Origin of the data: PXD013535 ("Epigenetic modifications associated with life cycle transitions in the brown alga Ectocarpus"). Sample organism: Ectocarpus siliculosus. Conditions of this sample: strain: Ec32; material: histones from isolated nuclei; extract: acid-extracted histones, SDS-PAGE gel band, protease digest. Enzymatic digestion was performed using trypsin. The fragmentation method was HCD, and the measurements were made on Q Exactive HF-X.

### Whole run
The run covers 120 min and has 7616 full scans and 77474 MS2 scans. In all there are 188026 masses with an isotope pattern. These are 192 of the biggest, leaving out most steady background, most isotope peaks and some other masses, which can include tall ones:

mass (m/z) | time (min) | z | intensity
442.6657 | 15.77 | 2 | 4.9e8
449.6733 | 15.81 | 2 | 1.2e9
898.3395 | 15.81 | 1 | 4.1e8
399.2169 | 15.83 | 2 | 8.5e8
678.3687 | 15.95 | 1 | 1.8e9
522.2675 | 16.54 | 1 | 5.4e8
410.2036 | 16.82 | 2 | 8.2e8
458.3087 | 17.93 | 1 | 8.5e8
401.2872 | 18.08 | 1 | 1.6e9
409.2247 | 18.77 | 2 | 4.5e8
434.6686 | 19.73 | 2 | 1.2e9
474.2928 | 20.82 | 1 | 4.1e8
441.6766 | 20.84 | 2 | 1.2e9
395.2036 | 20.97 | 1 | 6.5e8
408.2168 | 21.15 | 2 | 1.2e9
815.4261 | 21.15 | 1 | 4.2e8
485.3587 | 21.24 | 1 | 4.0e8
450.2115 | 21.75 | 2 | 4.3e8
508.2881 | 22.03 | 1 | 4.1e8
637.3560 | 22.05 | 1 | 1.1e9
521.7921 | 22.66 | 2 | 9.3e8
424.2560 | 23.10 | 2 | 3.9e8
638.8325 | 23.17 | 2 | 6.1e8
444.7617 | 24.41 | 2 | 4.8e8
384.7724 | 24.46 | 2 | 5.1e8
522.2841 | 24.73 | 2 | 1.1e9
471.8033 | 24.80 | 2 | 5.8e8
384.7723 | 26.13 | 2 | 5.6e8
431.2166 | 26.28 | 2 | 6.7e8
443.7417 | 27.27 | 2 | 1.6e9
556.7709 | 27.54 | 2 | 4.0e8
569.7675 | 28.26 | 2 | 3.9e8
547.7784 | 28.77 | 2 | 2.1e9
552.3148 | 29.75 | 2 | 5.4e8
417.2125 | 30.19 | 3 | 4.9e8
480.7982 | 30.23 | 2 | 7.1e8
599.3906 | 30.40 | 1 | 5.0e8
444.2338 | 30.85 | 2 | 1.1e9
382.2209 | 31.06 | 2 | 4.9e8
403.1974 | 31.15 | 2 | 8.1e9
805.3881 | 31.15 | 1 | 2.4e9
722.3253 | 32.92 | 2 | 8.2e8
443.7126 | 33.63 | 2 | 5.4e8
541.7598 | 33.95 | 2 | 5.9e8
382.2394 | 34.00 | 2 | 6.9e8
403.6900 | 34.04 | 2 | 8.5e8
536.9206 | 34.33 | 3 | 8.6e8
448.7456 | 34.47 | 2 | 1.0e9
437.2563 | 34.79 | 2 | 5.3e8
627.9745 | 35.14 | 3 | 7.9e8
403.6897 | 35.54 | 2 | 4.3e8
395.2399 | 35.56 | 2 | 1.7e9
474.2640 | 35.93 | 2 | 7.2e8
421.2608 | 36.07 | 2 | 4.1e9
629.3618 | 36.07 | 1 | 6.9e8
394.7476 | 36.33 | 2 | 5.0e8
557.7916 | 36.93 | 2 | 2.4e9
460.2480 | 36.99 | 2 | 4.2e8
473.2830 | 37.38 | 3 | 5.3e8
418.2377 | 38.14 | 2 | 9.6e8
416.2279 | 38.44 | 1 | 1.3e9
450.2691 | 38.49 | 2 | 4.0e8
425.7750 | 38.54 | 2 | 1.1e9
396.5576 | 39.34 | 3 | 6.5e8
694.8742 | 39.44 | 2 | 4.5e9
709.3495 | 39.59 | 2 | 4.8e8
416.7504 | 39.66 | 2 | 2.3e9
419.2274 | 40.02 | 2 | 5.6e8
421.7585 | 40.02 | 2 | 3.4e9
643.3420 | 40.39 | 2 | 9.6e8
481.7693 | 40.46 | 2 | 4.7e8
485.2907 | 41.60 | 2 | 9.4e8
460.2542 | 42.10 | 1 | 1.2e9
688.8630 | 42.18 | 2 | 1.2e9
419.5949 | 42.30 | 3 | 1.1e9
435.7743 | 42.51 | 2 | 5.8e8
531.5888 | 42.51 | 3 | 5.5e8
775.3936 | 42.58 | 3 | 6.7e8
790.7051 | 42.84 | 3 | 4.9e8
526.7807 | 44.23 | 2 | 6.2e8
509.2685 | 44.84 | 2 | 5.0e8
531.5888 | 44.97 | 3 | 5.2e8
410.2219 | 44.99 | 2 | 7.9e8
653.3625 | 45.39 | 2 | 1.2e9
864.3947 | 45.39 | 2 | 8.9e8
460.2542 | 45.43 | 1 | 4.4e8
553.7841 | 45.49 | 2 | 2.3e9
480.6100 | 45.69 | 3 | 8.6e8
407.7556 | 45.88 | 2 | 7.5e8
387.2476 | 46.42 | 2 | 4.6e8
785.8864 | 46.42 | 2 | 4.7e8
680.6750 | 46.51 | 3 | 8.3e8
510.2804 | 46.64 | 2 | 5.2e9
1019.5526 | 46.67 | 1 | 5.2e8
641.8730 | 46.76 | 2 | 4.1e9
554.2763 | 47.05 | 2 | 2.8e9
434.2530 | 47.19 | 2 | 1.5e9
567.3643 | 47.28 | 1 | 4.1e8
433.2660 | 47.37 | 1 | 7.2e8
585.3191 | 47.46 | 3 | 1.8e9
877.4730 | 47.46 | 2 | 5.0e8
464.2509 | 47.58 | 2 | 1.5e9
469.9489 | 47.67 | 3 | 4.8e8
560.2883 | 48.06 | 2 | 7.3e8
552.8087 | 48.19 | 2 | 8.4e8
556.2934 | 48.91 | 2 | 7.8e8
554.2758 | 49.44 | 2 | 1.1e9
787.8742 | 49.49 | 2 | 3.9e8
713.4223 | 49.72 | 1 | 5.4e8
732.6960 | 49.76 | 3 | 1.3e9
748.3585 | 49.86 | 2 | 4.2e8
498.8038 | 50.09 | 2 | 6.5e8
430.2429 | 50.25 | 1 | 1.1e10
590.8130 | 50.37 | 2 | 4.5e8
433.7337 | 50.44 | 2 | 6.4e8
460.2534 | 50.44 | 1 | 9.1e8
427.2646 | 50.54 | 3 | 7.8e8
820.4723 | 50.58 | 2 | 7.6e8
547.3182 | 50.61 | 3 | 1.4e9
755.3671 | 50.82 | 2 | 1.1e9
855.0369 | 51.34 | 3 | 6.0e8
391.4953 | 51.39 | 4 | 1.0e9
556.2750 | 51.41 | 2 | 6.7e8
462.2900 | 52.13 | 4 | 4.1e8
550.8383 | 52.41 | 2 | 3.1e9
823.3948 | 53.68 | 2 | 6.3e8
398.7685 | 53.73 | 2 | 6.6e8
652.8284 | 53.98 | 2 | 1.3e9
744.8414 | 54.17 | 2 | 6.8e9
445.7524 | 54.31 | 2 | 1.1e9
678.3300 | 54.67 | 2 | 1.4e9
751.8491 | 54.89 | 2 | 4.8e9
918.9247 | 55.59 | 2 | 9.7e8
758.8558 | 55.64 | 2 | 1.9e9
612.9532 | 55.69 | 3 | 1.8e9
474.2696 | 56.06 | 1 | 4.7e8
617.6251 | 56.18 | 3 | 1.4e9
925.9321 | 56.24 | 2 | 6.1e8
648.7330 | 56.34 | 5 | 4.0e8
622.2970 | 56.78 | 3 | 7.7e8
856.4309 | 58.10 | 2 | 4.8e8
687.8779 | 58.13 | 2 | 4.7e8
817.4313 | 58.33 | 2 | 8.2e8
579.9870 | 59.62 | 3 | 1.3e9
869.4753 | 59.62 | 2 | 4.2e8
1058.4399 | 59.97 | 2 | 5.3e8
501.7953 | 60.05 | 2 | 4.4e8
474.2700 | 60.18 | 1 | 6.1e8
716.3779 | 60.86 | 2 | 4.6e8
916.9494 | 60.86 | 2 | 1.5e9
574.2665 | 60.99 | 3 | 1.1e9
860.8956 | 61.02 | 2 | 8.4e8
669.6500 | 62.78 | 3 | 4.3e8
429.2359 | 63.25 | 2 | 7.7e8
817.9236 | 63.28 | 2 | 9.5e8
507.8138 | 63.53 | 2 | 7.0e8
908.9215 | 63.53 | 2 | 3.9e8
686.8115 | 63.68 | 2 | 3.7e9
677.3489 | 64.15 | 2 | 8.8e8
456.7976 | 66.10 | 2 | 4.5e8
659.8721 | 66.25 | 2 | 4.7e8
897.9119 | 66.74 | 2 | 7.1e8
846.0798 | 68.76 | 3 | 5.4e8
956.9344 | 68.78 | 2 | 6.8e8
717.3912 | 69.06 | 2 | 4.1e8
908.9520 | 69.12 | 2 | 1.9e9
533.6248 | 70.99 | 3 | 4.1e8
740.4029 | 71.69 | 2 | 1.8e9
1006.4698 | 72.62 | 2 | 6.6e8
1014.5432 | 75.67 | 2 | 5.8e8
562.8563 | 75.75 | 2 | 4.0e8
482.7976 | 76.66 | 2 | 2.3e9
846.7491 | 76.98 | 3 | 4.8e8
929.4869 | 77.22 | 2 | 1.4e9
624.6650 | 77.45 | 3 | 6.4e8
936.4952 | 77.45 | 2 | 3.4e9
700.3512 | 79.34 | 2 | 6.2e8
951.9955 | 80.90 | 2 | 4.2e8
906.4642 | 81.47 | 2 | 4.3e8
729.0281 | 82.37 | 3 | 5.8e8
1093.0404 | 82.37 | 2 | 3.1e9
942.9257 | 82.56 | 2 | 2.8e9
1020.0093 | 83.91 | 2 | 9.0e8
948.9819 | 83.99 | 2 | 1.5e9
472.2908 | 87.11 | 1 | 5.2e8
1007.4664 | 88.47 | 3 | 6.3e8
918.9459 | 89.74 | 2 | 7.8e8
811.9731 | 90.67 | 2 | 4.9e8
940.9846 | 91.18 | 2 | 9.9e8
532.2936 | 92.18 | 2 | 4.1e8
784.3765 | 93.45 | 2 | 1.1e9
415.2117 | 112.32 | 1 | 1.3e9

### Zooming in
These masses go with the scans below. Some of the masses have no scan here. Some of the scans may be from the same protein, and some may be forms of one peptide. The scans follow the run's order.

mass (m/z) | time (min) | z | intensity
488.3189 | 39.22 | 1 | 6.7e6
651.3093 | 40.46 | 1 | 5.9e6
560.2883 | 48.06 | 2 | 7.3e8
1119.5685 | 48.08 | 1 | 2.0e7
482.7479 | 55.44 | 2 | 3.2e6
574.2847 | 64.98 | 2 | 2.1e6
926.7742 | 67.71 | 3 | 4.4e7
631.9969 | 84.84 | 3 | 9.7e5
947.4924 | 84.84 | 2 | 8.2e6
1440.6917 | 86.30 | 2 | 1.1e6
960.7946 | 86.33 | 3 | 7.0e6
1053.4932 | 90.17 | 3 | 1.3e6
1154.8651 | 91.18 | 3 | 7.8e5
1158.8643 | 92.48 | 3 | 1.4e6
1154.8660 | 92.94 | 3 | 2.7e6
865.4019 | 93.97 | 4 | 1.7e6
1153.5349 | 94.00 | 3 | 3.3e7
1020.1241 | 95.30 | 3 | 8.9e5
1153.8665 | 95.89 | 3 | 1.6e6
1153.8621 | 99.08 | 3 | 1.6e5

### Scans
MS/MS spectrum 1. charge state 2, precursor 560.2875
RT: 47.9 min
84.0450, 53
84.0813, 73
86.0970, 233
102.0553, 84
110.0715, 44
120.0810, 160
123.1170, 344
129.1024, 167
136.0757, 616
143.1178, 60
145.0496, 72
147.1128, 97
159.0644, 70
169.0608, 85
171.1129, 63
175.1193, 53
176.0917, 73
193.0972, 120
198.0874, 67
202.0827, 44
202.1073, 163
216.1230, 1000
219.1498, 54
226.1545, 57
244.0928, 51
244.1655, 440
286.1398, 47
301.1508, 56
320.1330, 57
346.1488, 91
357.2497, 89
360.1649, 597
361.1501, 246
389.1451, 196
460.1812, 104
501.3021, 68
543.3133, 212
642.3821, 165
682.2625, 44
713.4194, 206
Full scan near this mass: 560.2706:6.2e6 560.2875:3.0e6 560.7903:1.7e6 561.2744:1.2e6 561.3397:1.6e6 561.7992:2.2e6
Proposed peptides:
1) EGGYAVADLPK [firm, 99%]
Source protein: Glutamine synthetase (Esi_0188_0004, D7FPA6)
Annotation: 147.1128 is y1; 244.1655 is y2; 357.2497 is y3; 543.3133 is y5; 642.3821 is y6; 713.4194 is y7; 244.0928 is b3; 129.1024 is y1-H2O; 226.1545 is y2-H2O; 169.0608 is b2-H2O; 389.1451 is b4-H2O; 460.1812 is b5-H2O; 102.0553 is a1; 286.1398 is VAD internal; 84.0450 is imm E-H2O; 84.0813 is imm K-NH3; 86.0970 is imm L/I; 136.0757 is imm Y

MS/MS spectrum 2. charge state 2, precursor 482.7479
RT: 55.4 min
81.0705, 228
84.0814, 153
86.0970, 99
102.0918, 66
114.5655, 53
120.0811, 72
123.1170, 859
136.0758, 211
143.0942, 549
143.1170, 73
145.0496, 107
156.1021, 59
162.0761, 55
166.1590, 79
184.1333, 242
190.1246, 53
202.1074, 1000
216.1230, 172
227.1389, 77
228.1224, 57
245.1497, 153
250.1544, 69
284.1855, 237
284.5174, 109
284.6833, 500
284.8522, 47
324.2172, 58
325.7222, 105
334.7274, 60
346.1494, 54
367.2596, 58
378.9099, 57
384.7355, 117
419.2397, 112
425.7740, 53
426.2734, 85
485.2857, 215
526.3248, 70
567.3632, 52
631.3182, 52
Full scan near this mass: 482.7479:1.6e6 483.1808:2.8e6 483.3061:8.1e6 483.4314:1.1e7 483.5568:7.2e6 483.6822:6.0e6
Proposed peptides:
1) AVYPDPFR [speculative, 35%]
Source protein: Glutamine synthetase (Esi_0188_0004, D7FPA6), if the peptide is right
Annotation: 419.2397 is y3; 631.3182 is y5; 143.1170 is a2; 120.0811 is imm F; 136.0758 is imm Y

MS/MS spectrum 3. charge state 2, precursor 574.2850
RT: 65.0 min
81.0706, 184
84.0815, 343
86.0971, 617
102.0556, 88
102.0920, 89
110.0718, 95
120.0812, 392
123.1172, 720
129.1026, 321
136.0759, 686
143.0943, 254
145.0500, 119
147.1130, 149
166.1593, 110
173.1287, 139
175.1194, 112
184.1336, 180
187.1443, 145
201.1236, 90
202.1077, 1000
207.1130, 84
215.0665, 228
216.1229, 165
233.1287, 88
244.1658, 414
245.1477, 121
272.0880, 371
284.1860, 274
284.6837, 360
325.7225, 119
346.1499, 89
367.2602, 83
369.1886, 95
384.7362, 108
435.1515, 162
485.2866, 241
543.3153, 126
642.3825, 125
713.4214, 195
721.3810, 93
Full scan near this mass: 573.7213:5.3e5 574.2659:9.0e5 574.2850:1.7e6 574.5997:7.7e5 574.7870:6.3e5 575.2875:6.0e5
Relative to scan 1, the neutral mass is about 27.99 Da heavier. The peaks in common include scan 1's y1, y2, y5, y6 and y7. Shifted by that mass: that scan's b3 to 272.0880.
Proposed peptides:
1) [Formyl]-EGGYAVADLPK [good, 90%]
Source protein: Glutamine synthetase (Esi_0188_0004, D7FPA6)
Annotation: 147.1130 is y1; 244.1658 is y2; 543.3153 is y5; 642.3825 is y6; 713.4214 is y7; 215.0665 is b2; 272.0880 is b3; 435.1515 is b4; 129.1026 is y1-H2O; 84.0815 is imm K-NH3; 86.0971 is imm L/I; 102.0556 is imm E; 136.0759 is imm Y

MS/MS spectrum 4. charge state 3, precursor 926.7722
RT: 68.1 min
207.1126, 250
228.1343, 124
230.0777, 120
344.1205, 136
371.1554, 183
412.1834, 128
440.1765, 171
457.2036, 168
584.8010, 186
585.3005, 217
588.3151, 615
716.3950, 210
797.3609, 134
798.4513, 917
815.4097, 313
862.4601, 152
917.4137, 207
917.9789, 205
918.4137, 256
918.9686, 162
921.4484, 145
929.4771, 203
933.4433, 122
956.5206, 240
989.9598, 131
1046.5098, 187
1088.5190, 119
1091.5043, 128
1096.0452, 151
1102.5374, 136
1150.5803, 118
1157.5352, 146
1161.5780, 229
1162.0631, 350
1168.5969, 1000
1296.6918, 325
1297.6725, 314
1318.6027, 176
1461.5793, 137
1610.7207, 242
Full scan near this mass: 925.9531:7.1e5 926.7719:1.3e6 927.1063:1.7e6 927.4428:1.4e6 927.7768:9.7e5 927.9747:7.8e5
Proposed peptides: no confident match

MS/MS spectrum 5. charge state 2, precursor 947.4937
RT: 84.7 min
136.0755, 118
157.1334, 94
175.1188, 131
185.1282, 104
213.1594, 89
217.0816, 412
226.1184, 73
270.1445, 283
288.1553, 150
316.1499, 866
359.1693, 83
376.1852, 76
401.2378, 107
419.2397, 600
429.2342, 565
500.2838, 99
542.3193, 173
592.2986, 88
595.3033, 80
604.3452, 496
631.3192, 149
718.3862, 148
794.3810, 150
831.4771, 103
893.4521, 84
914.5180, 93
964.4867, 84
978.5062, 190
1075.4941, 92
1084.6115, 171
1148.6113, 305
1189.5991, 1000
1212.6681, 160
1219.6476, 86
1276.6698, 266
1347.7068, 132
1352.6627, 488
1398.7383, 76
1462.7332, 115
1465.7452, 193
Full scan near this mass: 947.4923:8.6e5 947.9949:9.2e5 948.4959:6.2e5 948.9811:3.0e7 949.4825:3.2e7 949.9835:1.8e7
Proposed peptides:
1) SEVIIYPQAVYPDPFR [firm, 99%]
Source protein: Glutamine synthetase (Esi_0188_0004, D7FPA6)
Annotation: 175.1188 is y1; 419.2397 is y3; 631.3192 is y5; 794.3810 is y6; 893.4521 is y7; 964.4867 is y8; 1189.5991 is y10; 595.3033 is y10²⁺; 1352.6627 is y11; 1465.7452 is y12; 217.0816 is b2; 316.1499 is b3; 429.2342 is b4; 542.3193 is b5; 288.1553 is a3; 401.2378 is a4; 213.1594 is VI internal; 226.1184 is PQ internal; 136.0755 is imm Y

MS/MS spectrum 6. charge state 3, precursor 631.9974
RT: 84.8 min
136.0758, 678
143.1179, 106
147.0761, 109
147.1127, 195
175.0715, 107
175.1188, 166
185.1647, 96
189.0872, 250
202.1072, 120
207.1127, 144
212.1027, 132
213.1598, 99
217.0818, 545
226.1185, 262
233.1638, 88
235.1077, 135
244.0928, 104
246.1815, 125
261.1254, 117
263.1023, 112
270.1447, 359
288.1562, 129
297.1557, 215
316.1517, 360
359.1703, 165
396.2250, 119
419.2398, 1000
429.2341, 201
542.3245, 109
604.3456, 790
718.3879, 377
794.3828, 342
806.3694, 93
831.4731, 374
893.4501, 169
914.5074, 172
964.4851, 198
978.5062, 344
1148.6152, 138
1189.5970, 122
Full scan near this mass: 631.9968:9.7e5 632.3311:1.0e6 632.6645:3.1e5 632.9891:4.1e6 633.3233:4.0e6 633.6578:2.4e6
The same neutral mass as scan 5, at another charge and at about the same time. Shared peaks include that scan's b3, b4, y1, y3, y6, y7, y8 and y10.
Proposed peptides:
1) SEVIIYPQAVYPDPFR [firm, 99%]
Source protein: Glutamine synthetase (Esi_0188_0004, D7FPA6)
Annotation: 175.1188 is y1; 419.2398 is y3; 794.3828 is y6; 893.4501 is y7; 964.4851 is y8; 1189.5970 is y10; 217.0818 is b2; 316.1517 is b3; 429.2341 is b4; 189.0872 is a2; 288.1562 is a3; 185.1647 is VI-CO internal; 213.1598 is VI internal; 226.1185 is PQ internal; 261.1254 is YP internal; 297.1557 is PQA internal; 396.2250 is PQAV internal; 136.0758 is imm Y

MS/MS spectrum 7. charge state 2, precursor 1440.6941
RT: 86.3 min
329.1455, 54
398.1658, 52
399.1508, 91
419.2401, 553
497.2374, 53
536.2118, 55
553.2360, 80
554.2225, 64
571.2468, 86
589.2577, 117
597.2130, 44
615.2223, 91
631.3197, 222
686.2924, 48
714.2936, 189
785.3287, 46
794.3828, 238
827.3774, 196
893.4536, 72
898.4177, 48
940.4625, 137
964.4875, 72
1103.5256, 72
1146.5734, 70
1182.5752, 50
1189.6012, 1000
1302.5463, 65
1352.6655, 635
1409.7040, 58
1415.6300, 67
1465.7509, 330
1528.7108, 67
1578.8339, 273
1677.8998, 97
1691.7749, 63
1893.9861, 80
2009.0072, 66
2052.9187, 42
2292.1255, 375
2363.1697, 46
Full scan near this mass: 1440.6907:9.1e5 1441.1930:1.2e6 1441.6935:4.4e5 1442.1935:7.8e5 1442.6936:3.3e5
Compared with scan 5, this peptide measures about 986.40 Da heavier. Recurring here: that scan's y3, y5, y6, y7, y8, y10, y11 and y12. Shifted by that mass: that scan's b3 to 1302.5463 (b14 here), b4 to 1415.6300 (b15 here), b5 to 1528.7108 (b16 here).
Proposed peptides:
1) GSSTGQAPGEDSEVIIYPQAVYPDPFR [firm, 99%]
Source protein: Glutamine synthetase (Esi_0188_0004, D7FPA6)
Annotation: 419.2401 is y3; 631.3197 is y5; 794.3828 is y6; 893.4536 is y7; 964.4875 is y8; 1189.6012 is y10; 1352.6655 is y11; 1465.7509 is y12; 1578.8339 is y13; 1677.8998 is y14; 1893.9861 is y16; 2009.0072 is y17; 2292.1255 is y20; 1146.5734 is y20²⁺; 2363.1697 is y21; 589.2577 is b7; 1302.5463 is b14; 1415.6300 is b15; 1528.7108 is b16; 1691.7749 is b17; 571.2468 is b7-H2O; 399.1508 is PGED internal; 615.2223 is PGEDSE internal

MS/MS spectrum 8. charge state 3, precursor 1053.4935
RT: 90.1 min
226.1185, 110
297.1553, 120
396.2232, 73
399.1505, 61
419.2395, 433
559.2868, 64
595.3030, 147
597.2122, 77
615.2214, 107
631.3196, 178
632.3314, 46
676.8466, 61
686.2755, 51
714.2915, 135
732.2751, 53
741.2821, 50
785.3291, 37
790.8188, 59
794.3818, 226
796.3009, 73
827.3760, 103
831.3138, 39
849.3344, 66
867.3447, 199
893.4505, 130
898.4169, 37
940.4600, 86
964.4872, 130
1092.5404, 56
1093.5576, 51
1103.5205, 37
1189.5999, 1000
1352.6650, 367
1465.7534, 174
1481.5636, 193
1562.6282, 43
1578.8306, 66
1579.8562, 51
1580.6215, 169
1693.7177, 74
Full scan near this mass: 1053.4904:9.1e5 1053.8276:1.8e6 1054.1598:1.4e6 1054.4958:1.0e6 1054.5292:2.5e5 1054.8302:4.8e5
Compared with scan 7, this peptide measures about 278.09 Da heavier. Recurring here: scan 7's y5, y6, y7, y8, y10, y11, y12 and y13. Shifted by that mass: scan 7's b7 to 867.3447 (b9 here), b14 to 1580.6215 (b16 here), b15 to 1693.7177 (b17 here).
Proposed peptides:
1) YDGSSTGQAPGEDSEVIIYPQAVYPDPFR [good, 90%]
Source protein: Glutamine synthetase (Esi_0188_0004, D7FPA6)
Annotation: 419.2395 is y3; 631.3196 is y5; 794.3818 is y6; 893.4505 is y7; 964.4872 is y8; 1092.5404 is y9; 1189.5999 is y10; 595.3030 is y10²⁺; 1352.6650 is y11; 1465.7534 is y12; 1578.8306 is y13; 867.3447 is b9; 1481.5636 is b15; 1580.6215 is b16; 1693.7177 is b17; 849.3344 is b9-H2O; 1562.6282 is b16-H2O; 226.1185 is PQ internal; 297.1553 is QAP internal; 396.2232 is PQAV internal; 399.1505 is PGED internal; 559.2868 is PQAVY internal; 615.2214 is PGEDSE internal

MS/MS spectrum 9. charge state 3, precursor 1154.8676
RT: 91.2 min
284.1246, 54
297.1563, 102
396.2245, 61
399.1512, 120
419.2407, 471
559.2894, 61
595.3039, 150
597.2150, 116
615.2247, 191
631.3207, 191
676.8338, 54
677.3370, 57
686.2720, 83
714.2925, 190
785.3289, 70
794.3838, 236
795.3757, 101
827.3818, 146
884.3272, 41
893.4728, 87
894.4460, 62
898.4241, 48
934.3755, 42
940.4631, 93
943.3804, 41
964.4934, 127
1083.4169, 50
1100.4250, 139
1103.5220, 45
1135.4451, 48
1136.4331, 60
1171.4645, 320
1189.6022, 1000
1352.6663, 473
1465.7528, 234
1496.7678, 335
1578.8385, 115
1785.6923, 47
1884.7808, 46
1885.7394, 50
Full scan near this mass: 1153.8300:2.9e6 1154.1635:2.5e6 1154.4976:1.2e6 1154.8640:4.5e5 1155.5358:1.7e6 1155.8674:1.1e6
Proposed peptides:
1) W[Trp->Kynurenin]NYDGSSTGQAPGEDSEVIIYPQAVYPDPFR [speculative, 35%]
Source protein: Glutamine synthetase (Esi_0188_0004, D7FPA6), if the peptide is right
Annotation: 419.2407 is y3; 631.3207 is y5; 794.3838 is y6; 964.4934 is y8; 1189.6022 is y10; 595.3039 is y10²⁺; 1352.6663 is y11; 676.8338 is y11²⁺; 1465.7528 is y12; 1578.8385 is y13; 1100.4250 is b10; 1171.4645 is b11; 1785.6923 is b17; 1083.4169 is b10-NH3; 284.1246 is PGE internal; 297.1563 is QAP internal; 396.2245 is PQAV internal; 399.1512 is PGED internal; 559.2894 is PQAVY internal; 615.2247 is PGEDSE internal; 677.3370 is y11²⁺ iso1

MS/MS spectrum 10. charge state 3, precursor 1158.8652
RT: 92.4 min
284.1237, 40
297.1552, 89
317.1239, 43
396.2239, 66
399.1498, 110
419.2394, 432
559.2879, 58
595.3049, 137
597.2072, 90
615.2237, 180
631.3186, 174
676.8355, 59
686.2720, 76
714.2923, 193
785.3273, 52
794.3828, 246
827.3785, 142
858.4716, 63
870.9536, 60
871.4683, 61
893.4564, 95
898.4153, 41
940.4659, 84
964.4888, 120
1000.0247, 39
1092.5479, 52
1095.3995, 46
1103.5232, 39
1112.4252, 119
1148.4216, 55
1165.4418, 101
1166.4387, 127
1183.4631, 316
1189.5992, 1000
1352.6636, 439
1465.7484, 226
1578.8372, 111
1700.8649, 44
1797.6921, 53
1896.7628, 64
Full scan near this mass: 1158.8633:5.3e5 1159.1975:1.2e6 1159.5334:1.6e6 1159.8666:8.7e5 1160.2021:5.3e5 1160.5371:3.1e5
Proposed peptides:
1) W[Oxidation]NYDGSSTGQAPGEDSEVIIYPQAVYPDPFR [tentative, 40%]
Source protein: Glutamine synthetase (Esi_0188_0004, D7FPA6), if the peptide is right
Annotation: 419.2394 is y3; 631.3186 is y5; 794.3828 is y6; 893.4564 is y7; 964.4888 is y8; 1092.5479 is y9; 1189.5992 is y10; 595.3049 is y10²⁺; 1352.6636 is y11; 676.8355 is y11²⁺; 1465.7484 is y12; 1578.8372 is y13; 317.1239 is b2; 1112.4252 is b10; 1183.4631 is b11; 1797.6921 is b17; 1896.7628 is b18; 1095.3995 is b10-NH3; 1165.4418 is b11-H2O; 1166.4387 is b11-NH3; 284.1237 is PGE internal; 297.1552 is QAP internal; 396.2239 is PQAV internal; 399.1498 is PGED internal; 559.2879 is PQAVY internal; 615.2237 is PGEDSE internal

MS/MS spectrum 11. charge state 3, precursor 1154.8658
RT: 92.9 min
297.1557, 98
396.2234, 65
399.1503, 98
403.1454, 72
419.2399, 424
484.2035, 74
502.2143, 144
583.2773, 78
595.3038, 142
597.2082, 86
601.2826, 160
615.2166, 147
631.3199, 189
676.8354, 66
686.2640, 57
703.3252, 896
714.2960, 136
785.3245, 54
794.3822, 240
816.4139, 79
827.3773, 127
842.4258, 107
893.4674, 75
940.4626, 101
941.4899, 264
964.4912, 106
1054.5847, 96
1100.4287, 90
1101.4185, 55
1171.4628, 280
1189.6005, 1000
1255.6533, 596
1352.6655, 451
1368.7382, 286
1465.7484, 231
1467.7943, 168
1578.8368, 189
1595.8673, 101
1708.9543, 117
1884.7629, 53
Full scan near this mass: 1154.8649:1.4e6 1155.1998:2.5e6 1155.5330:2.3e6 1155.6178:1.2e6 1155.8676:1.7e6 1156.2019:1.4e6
Proposed peptides:
1) W[Trp->Kynurenin]NYDGSSTGQAPGEDSEVIIYPQAVYPDPFR [speculative, 35%]
Source protein: Glutamine synthetase (Esi_0188_0004, D7FPA6), if the peptide is right
Annotation: 419.2399 is y3; 631.3199 is y5; 794.3822 is y6; 964.4912 is y8; 1189.6005 is y10; 595.3038 is y10²⁺; 1352.6655 is y11; 676.8354 is y11²⁺; 1465.7484 is y12; 1578.8368 is y13; 1100.4287 is b10; 1171.4628 is b11; 1884.7629 is b18; 297.1557 is QAP internal; 396.2234 is PQAV internal; 399.1503 is PGED internal

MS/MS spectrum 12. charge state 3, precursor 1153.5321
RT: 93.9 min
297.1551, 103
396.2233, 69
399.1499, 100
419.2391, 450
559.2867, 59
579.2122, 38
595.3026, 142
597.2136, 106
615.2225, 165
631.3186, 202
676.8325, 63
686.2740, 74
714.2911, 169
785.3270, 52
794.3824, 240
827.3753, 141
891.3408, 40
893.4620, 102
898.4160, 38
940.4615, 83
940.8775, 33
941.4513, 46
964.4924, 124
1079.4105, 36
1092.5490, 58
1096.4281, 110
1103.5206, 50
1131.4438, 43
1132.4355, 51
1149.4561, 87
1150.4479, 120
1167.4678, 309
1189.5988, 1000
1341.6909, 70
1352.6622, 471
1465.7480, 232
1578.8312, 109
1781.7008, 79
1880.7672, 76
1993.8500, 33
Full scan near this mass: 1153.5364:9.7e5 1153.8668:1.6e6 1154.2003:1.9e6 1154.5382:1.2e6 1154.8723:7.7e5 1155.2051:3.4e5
Compared with scan 8, the neutral mass is about 300.12 Da heavier. Recurring here: scan 8's y7, y8, y9, y10, y10²⁺, y11, y12 and y13. Shifted by that mass: that scan's b9 to 1167.4678 (b11 here), b15 to 1781.7008 (b17 here), b16 to 1880.7672 (b18 here), b17 to 1993.8500 (b19 here).
Proposed peptides:
1) WNYDGSSTGQAPGEDSEVIIYPQAVYPDPFR [good, 90%]
Source protein: Glutamine synthetase (Esi_0188_0004, D7FPA6)
Annotation: 419.2391 is y3; 631.3186 is y5; 794.3824 is y6; 893.4620 is y7; 964.4924 is y8; 1092.5490 is y9; 1189.5988 is y10; 595.3026 is y10²⁺; 1352.6622 is y11; 676.8325 is y11²⁺; 1465.7480 is y12; 1578.8312 is y13; 579.2122 is b4; 1096.4281 is b10; 1167.4678 is b11; 1781.7008 is b17; 1880.7672 is b18; 1993.8500 is b19; 1079.4105 is b10-NH3; 1149.4561 is b11-H2O; 1150.4479 is b11-NH3; 297.1551 is QAP internal; 396.2233 is PQAV internal; 399.1499 is PGED internal; 559.2867 is PQAVY internal; 615.2225 is PGEDSE internal

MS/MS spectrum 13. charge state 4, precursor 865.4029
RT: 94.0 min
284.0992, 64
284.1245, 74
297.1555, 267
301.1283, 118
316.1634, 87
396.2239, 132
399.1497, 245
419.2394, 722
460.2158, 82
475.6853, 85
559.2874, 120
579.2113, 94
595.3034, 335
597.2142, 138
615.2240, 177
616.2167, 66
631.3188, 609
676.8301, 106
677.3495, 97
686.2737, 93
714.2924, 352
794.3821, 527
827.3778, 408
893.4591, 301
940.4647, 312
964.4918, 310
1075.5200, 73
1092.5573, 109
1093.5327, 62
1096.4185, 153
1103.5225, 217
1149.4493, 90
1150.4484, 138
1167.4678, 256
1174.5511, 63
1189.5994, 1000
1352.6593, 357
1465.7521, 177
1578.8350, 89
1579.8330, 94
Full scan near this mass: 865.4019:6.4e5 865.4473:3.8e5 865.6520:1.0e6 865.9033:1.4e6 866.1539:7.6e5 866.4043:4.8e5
The same neutral mass as scan 12, at another charge and at about the same time. Shared peaks include scan 12's y8, y9, y10, y10²⁺, y11, y11²⁺, y12 and y13.
Proposed peptides:
1) WNYDGSSTGQAPGEDSEVIIYPQAVYPDPFR [good, 90%]
Source protein: Glutamine synthetase (Esi_0188_0004, D7FPA6)
Annotation: 419.2394 is y3; 631.3188 is y5; 316.1634 is y5²⁺; 794.3821 is y6; 893.4591 is y7; 964.4918 is y8; 1092.5573 is y9; 1189.5994 is y10; 595.3034 is y10²⁺; 1352.6593 is y11; 676.8301 is y11²⁺; 1465.7521 is y12; 1578.8350 is y13; 301.1283 is b2; 579.2113 is b4; 1096.4185 is b10; 1167.4678 is b11; 1075.5200 is y9-NH3; 284.0992 is b2-NH3; 1149.4493 is b11-H2O; 1150.4484 is b11-NH3; 284.1245 is PGE internal; 297.1555 is QAP internal; 396.2239 is PQAV internal; 399.1497 is PGED internal; 460.2158 is YPQA internal; 559.2874 is PQAVY internal; 615.2240 is PGEDSE internal; 1579.8330 is y13 iso1

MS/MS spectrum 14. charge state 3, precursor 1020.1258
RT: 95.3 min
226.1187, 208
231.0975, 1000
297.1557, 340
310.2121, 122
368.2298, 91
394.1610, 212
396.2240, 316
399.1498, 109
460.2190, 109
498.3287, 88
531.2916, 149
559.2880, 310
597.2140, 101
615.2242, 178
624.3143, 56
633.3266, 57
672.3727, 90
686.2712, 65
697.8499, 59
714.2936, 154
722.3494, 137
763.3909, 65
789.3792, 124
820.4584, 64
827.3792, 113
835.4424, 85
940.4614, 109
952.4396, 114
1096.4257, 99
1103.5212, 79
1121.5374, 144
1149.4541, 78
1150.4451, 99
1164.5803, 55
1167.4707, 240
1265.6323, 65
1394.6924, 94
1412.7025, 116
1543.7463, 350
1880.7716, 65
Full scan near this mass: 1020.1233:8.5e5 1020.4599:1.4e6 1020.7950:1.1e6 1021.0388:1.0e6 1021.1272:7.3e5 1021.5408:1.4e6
Relative to scan 12, this peptide measures about 400.22 Da lighter. Recurring here: that scan's b10, b11 and b18. Moved by the same mass: that scan's y5 to 231.0975 (y2 here), y6 to 394.1610 (y3 here), y10 to 789.3792 (y7 here), y11 to 952.4396 (y8 here).
Proposed peptides:
1) WNYDGSSTGQAPGEDSEVIIYPQAVYPD [good, 90%]
Source protein: Glutamine synthetase (Esi_0188_0004, D7FPA6)
Annotation: 231.0975 is y2; 394.1610 is y3; 789.3792 is y7; 952.4396 is y8; 1096.4257 is b10; 1167.4707 is b11; 1880.7716 is b18; 1149.4541 is b11-H2O; 1150.4451 is b11-NH3; 226.1187 is APG internal; 297.1557 is QAP internal; 396.2240 is PQAV internal; 399.1498 is PGED internal; 460.2190 is YPQA internal; 559.2880 is PQAVY internal; 615.2242 is PGEDSE internal

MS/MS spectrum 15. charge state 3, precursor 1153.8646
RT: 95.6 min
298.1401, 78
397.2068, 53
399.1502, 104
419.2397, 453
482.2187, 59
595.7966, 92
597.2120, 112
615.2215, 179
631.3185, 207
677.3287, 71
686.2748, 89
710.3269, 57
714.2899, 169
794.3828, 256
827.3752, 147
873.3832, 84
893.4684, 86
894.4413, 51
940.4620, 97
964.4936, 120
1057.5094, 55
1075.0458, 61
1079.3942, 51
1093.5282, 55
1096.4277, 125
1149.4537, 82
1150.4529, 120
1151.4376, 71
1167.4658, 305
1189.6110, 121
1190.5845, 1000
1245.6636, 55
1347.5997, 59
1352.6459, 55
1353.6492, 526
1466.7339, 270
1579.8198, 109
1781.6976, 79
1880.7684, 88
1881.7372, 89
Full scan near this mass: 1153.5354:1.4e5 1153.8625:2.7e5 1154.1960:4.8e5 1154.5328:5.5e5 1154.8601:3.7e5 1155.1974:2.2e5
Against scan 13, this peptide measures about 0.99 Da heavier. Shared peaks include scan 13's b10, b11, y3, y5, y6, y7 and y8. Shifted by that mass, divided by the ion's charge: scan 13's y9 to 1093.5282, y10 to 1190.5845, y10²⁺ to 595.7966, y11 to 1353.6492, y11²⁺ to 677.3287.
Proposed peptides:
1) WNYDGSSTGQAPGEDSEVIIYPQ[Deamidated]AVYPDPFR [good, 90%]
Source protein: Glutamine synthetase (Esi_0188_0004, D7FPA6)
Annotation: 419.2397 is y3; 631.3185 is y5; 794.3828 is y6; 893.4684 is y7; 964.4936 is y8; 1093.5282 is y9; 1190.5845 is y10; 595.7966 is y10²⁺; 1353.6492 is y11; 677.3287 is y11²⁺; 1466.7339 is y12; 1579.8198 is y13; 1096.4277 is b10; 1167.4658 is b11; 1781.6976 is b17; 1880.7684 is b18; 1079.3942 is b10-NH3; 1149.4537 is b11-H2O; 1150.4529 is b11-NH3; 298.1401 is PQ[Deamidated]A internal; 397.2068 is PQ[Deamidated]AV internal; 399.1502 is PGED internal

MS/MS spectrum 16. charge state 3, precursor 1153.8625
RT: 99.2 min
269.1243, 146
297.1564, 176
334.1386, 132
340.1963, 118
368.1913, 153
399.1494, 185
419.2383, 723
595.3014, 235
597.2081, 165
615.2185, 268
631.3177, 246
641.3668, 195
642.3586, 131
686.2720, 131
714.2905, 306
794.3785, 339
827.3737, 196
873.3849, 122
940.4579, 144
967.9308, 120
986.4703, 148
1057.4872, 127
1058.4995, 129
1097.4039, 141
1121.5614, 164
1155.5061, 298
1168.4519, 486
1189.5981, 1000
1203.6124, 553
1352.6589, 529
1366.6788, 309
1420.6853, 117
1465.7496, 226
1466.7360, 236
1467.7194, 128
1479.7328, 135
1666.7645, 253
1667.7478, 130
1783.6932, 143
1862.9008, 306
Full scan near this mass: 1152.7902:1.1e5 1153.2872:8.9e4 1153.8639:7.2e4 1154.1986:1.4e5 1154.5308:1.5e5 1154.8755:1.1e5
Same precursor as scan 15, but 4 min later. A modification may sit on another residue here, which would move the fragments between the two sites. Recurring here: that scan's y3, y5 and y6.
Proposed peptides:
1) WN[Deamidated]YDGSSTGQAPGEDSEVIIYPQAVYPDPFR [tentative, 55%]
2) WNYDGSSTGQ[Deamidated]APGEDSEVIIYPQAVYPDPFR [speculative, 25%]
Positional isomers that this scan does not fully resolve.
Source protein: Glutamine synthetase (Esi_0188_0004, D7FPA6), if the peptide is right
Annotation (top candidate): 419.2383 is y3; 631.3177 is y5; 794.3785 is y6; 1189.5981 is y10; 595.3014 is y10²⁺; 1352.6589 is y11; 1465.7496 is y12; 1097.4039 is b10; 1168.4519 is b11; 297.1564 is QAP internal; 399.1494 is PGED internal

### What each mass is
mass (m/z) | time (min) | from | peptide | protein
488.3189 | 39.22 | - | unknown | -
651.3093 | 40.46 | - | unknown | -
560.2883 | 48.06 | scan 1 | EGGYAVADLPK | Glutamine synthetase (D7FPA6)
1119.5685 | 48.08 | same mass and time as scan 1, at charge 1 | EGGYAVADLPK | Glutamine synthetase (D7FPA6)
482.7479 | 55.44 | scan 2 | AVYPDPFR (only a guess) | Glutamine synthetase (D7FPA6), if the peptide is right
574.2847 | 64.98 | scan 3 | [Formyl]-EGGYAVADLPK | Glutamine synthetase (D7FPA6)
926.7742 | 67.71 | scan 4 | unknown | -
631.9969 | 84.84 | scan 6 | SEVIIYPQAVYPDPFR | Glutamine synthetase (D7FPA6)
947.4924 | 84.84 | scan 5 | SEVIIYPQAVYPDPFR | Glutamine synthetase (D7FPA6)
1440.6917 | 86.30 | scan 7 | GSSTGQAPGEDSEVIIYPQAVYPDPFR | Glutamine synthetase (D7FPA6)
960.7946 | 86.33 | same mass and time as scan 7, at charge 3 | GSSTGQAPGEDSEVIIYPQAVYPDPFR | Glutamine synthetase (D7FPA6)
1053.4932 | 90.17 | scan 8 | YDGSSTGQAPGEDSEVIIYPQAVYPDPFR | Glutamine synthetase (D7FPA6)
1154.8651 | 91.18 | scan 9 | W[Trp->Kynurenin]NYDGSSTGQAPGEDSEVIIYPQAVYPDPFR (only a guess) | Glutamine synthetase (D7FPA6), if the peptide is right
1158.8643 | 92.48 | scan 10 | W[Oxidation]NYDGSSTGQAPGEDSEVIIYPQAVYPDPFR (only a guess) | Glutamine synthetase (D7FPA6), if the peptide is right
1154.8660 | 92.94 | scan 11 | W[Trp->Kynurenin]NYDGSSTGQAPGEDSEVIIYPQAVYPDPFR (only a guess) | Glutamine synthetase (D7FPA6), if the peptide is right
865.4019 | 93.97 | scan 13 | WNYDGSSTGQAPGEDSEVIIYPQAVYPDPFR | Glutamine synthetase (D7FPA6)
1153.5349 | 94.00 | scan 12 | WNYDGSSTGQAPGEDSEVIIYPQAVYPDPFR | Glutamine synthetase (D7FPA6)
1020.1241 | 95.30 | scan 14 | WNYDGSSTGQAPGEDSEVIIYPQAVYPD | Glutamine synthetase (D7FPA6)
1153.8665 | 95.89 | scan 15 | WNYDGSSTGQAPGEDSEVIIYPQ[Deamidated]AVYPDPFR | Glutamine synthetase (D7FPA6)
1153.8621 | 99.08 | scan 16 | WN[Deamidated]YDGSSTGQAPGEDSEVIIYPQAVYPDPFR (uncertain) | Glutamine synthetase (D7FPA6), if the peptide is right

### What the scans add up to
- Scans 1, 3, 5, 6, 7, 8, 12, 13, 14 and 15: 6 peptides of Glutamine synthetase (Esi_0188_0004, D7FPA6). These scans cover residues 54-95 of its 363 residues. Scans 2, 9, 10, 11 and 16 may belong here too.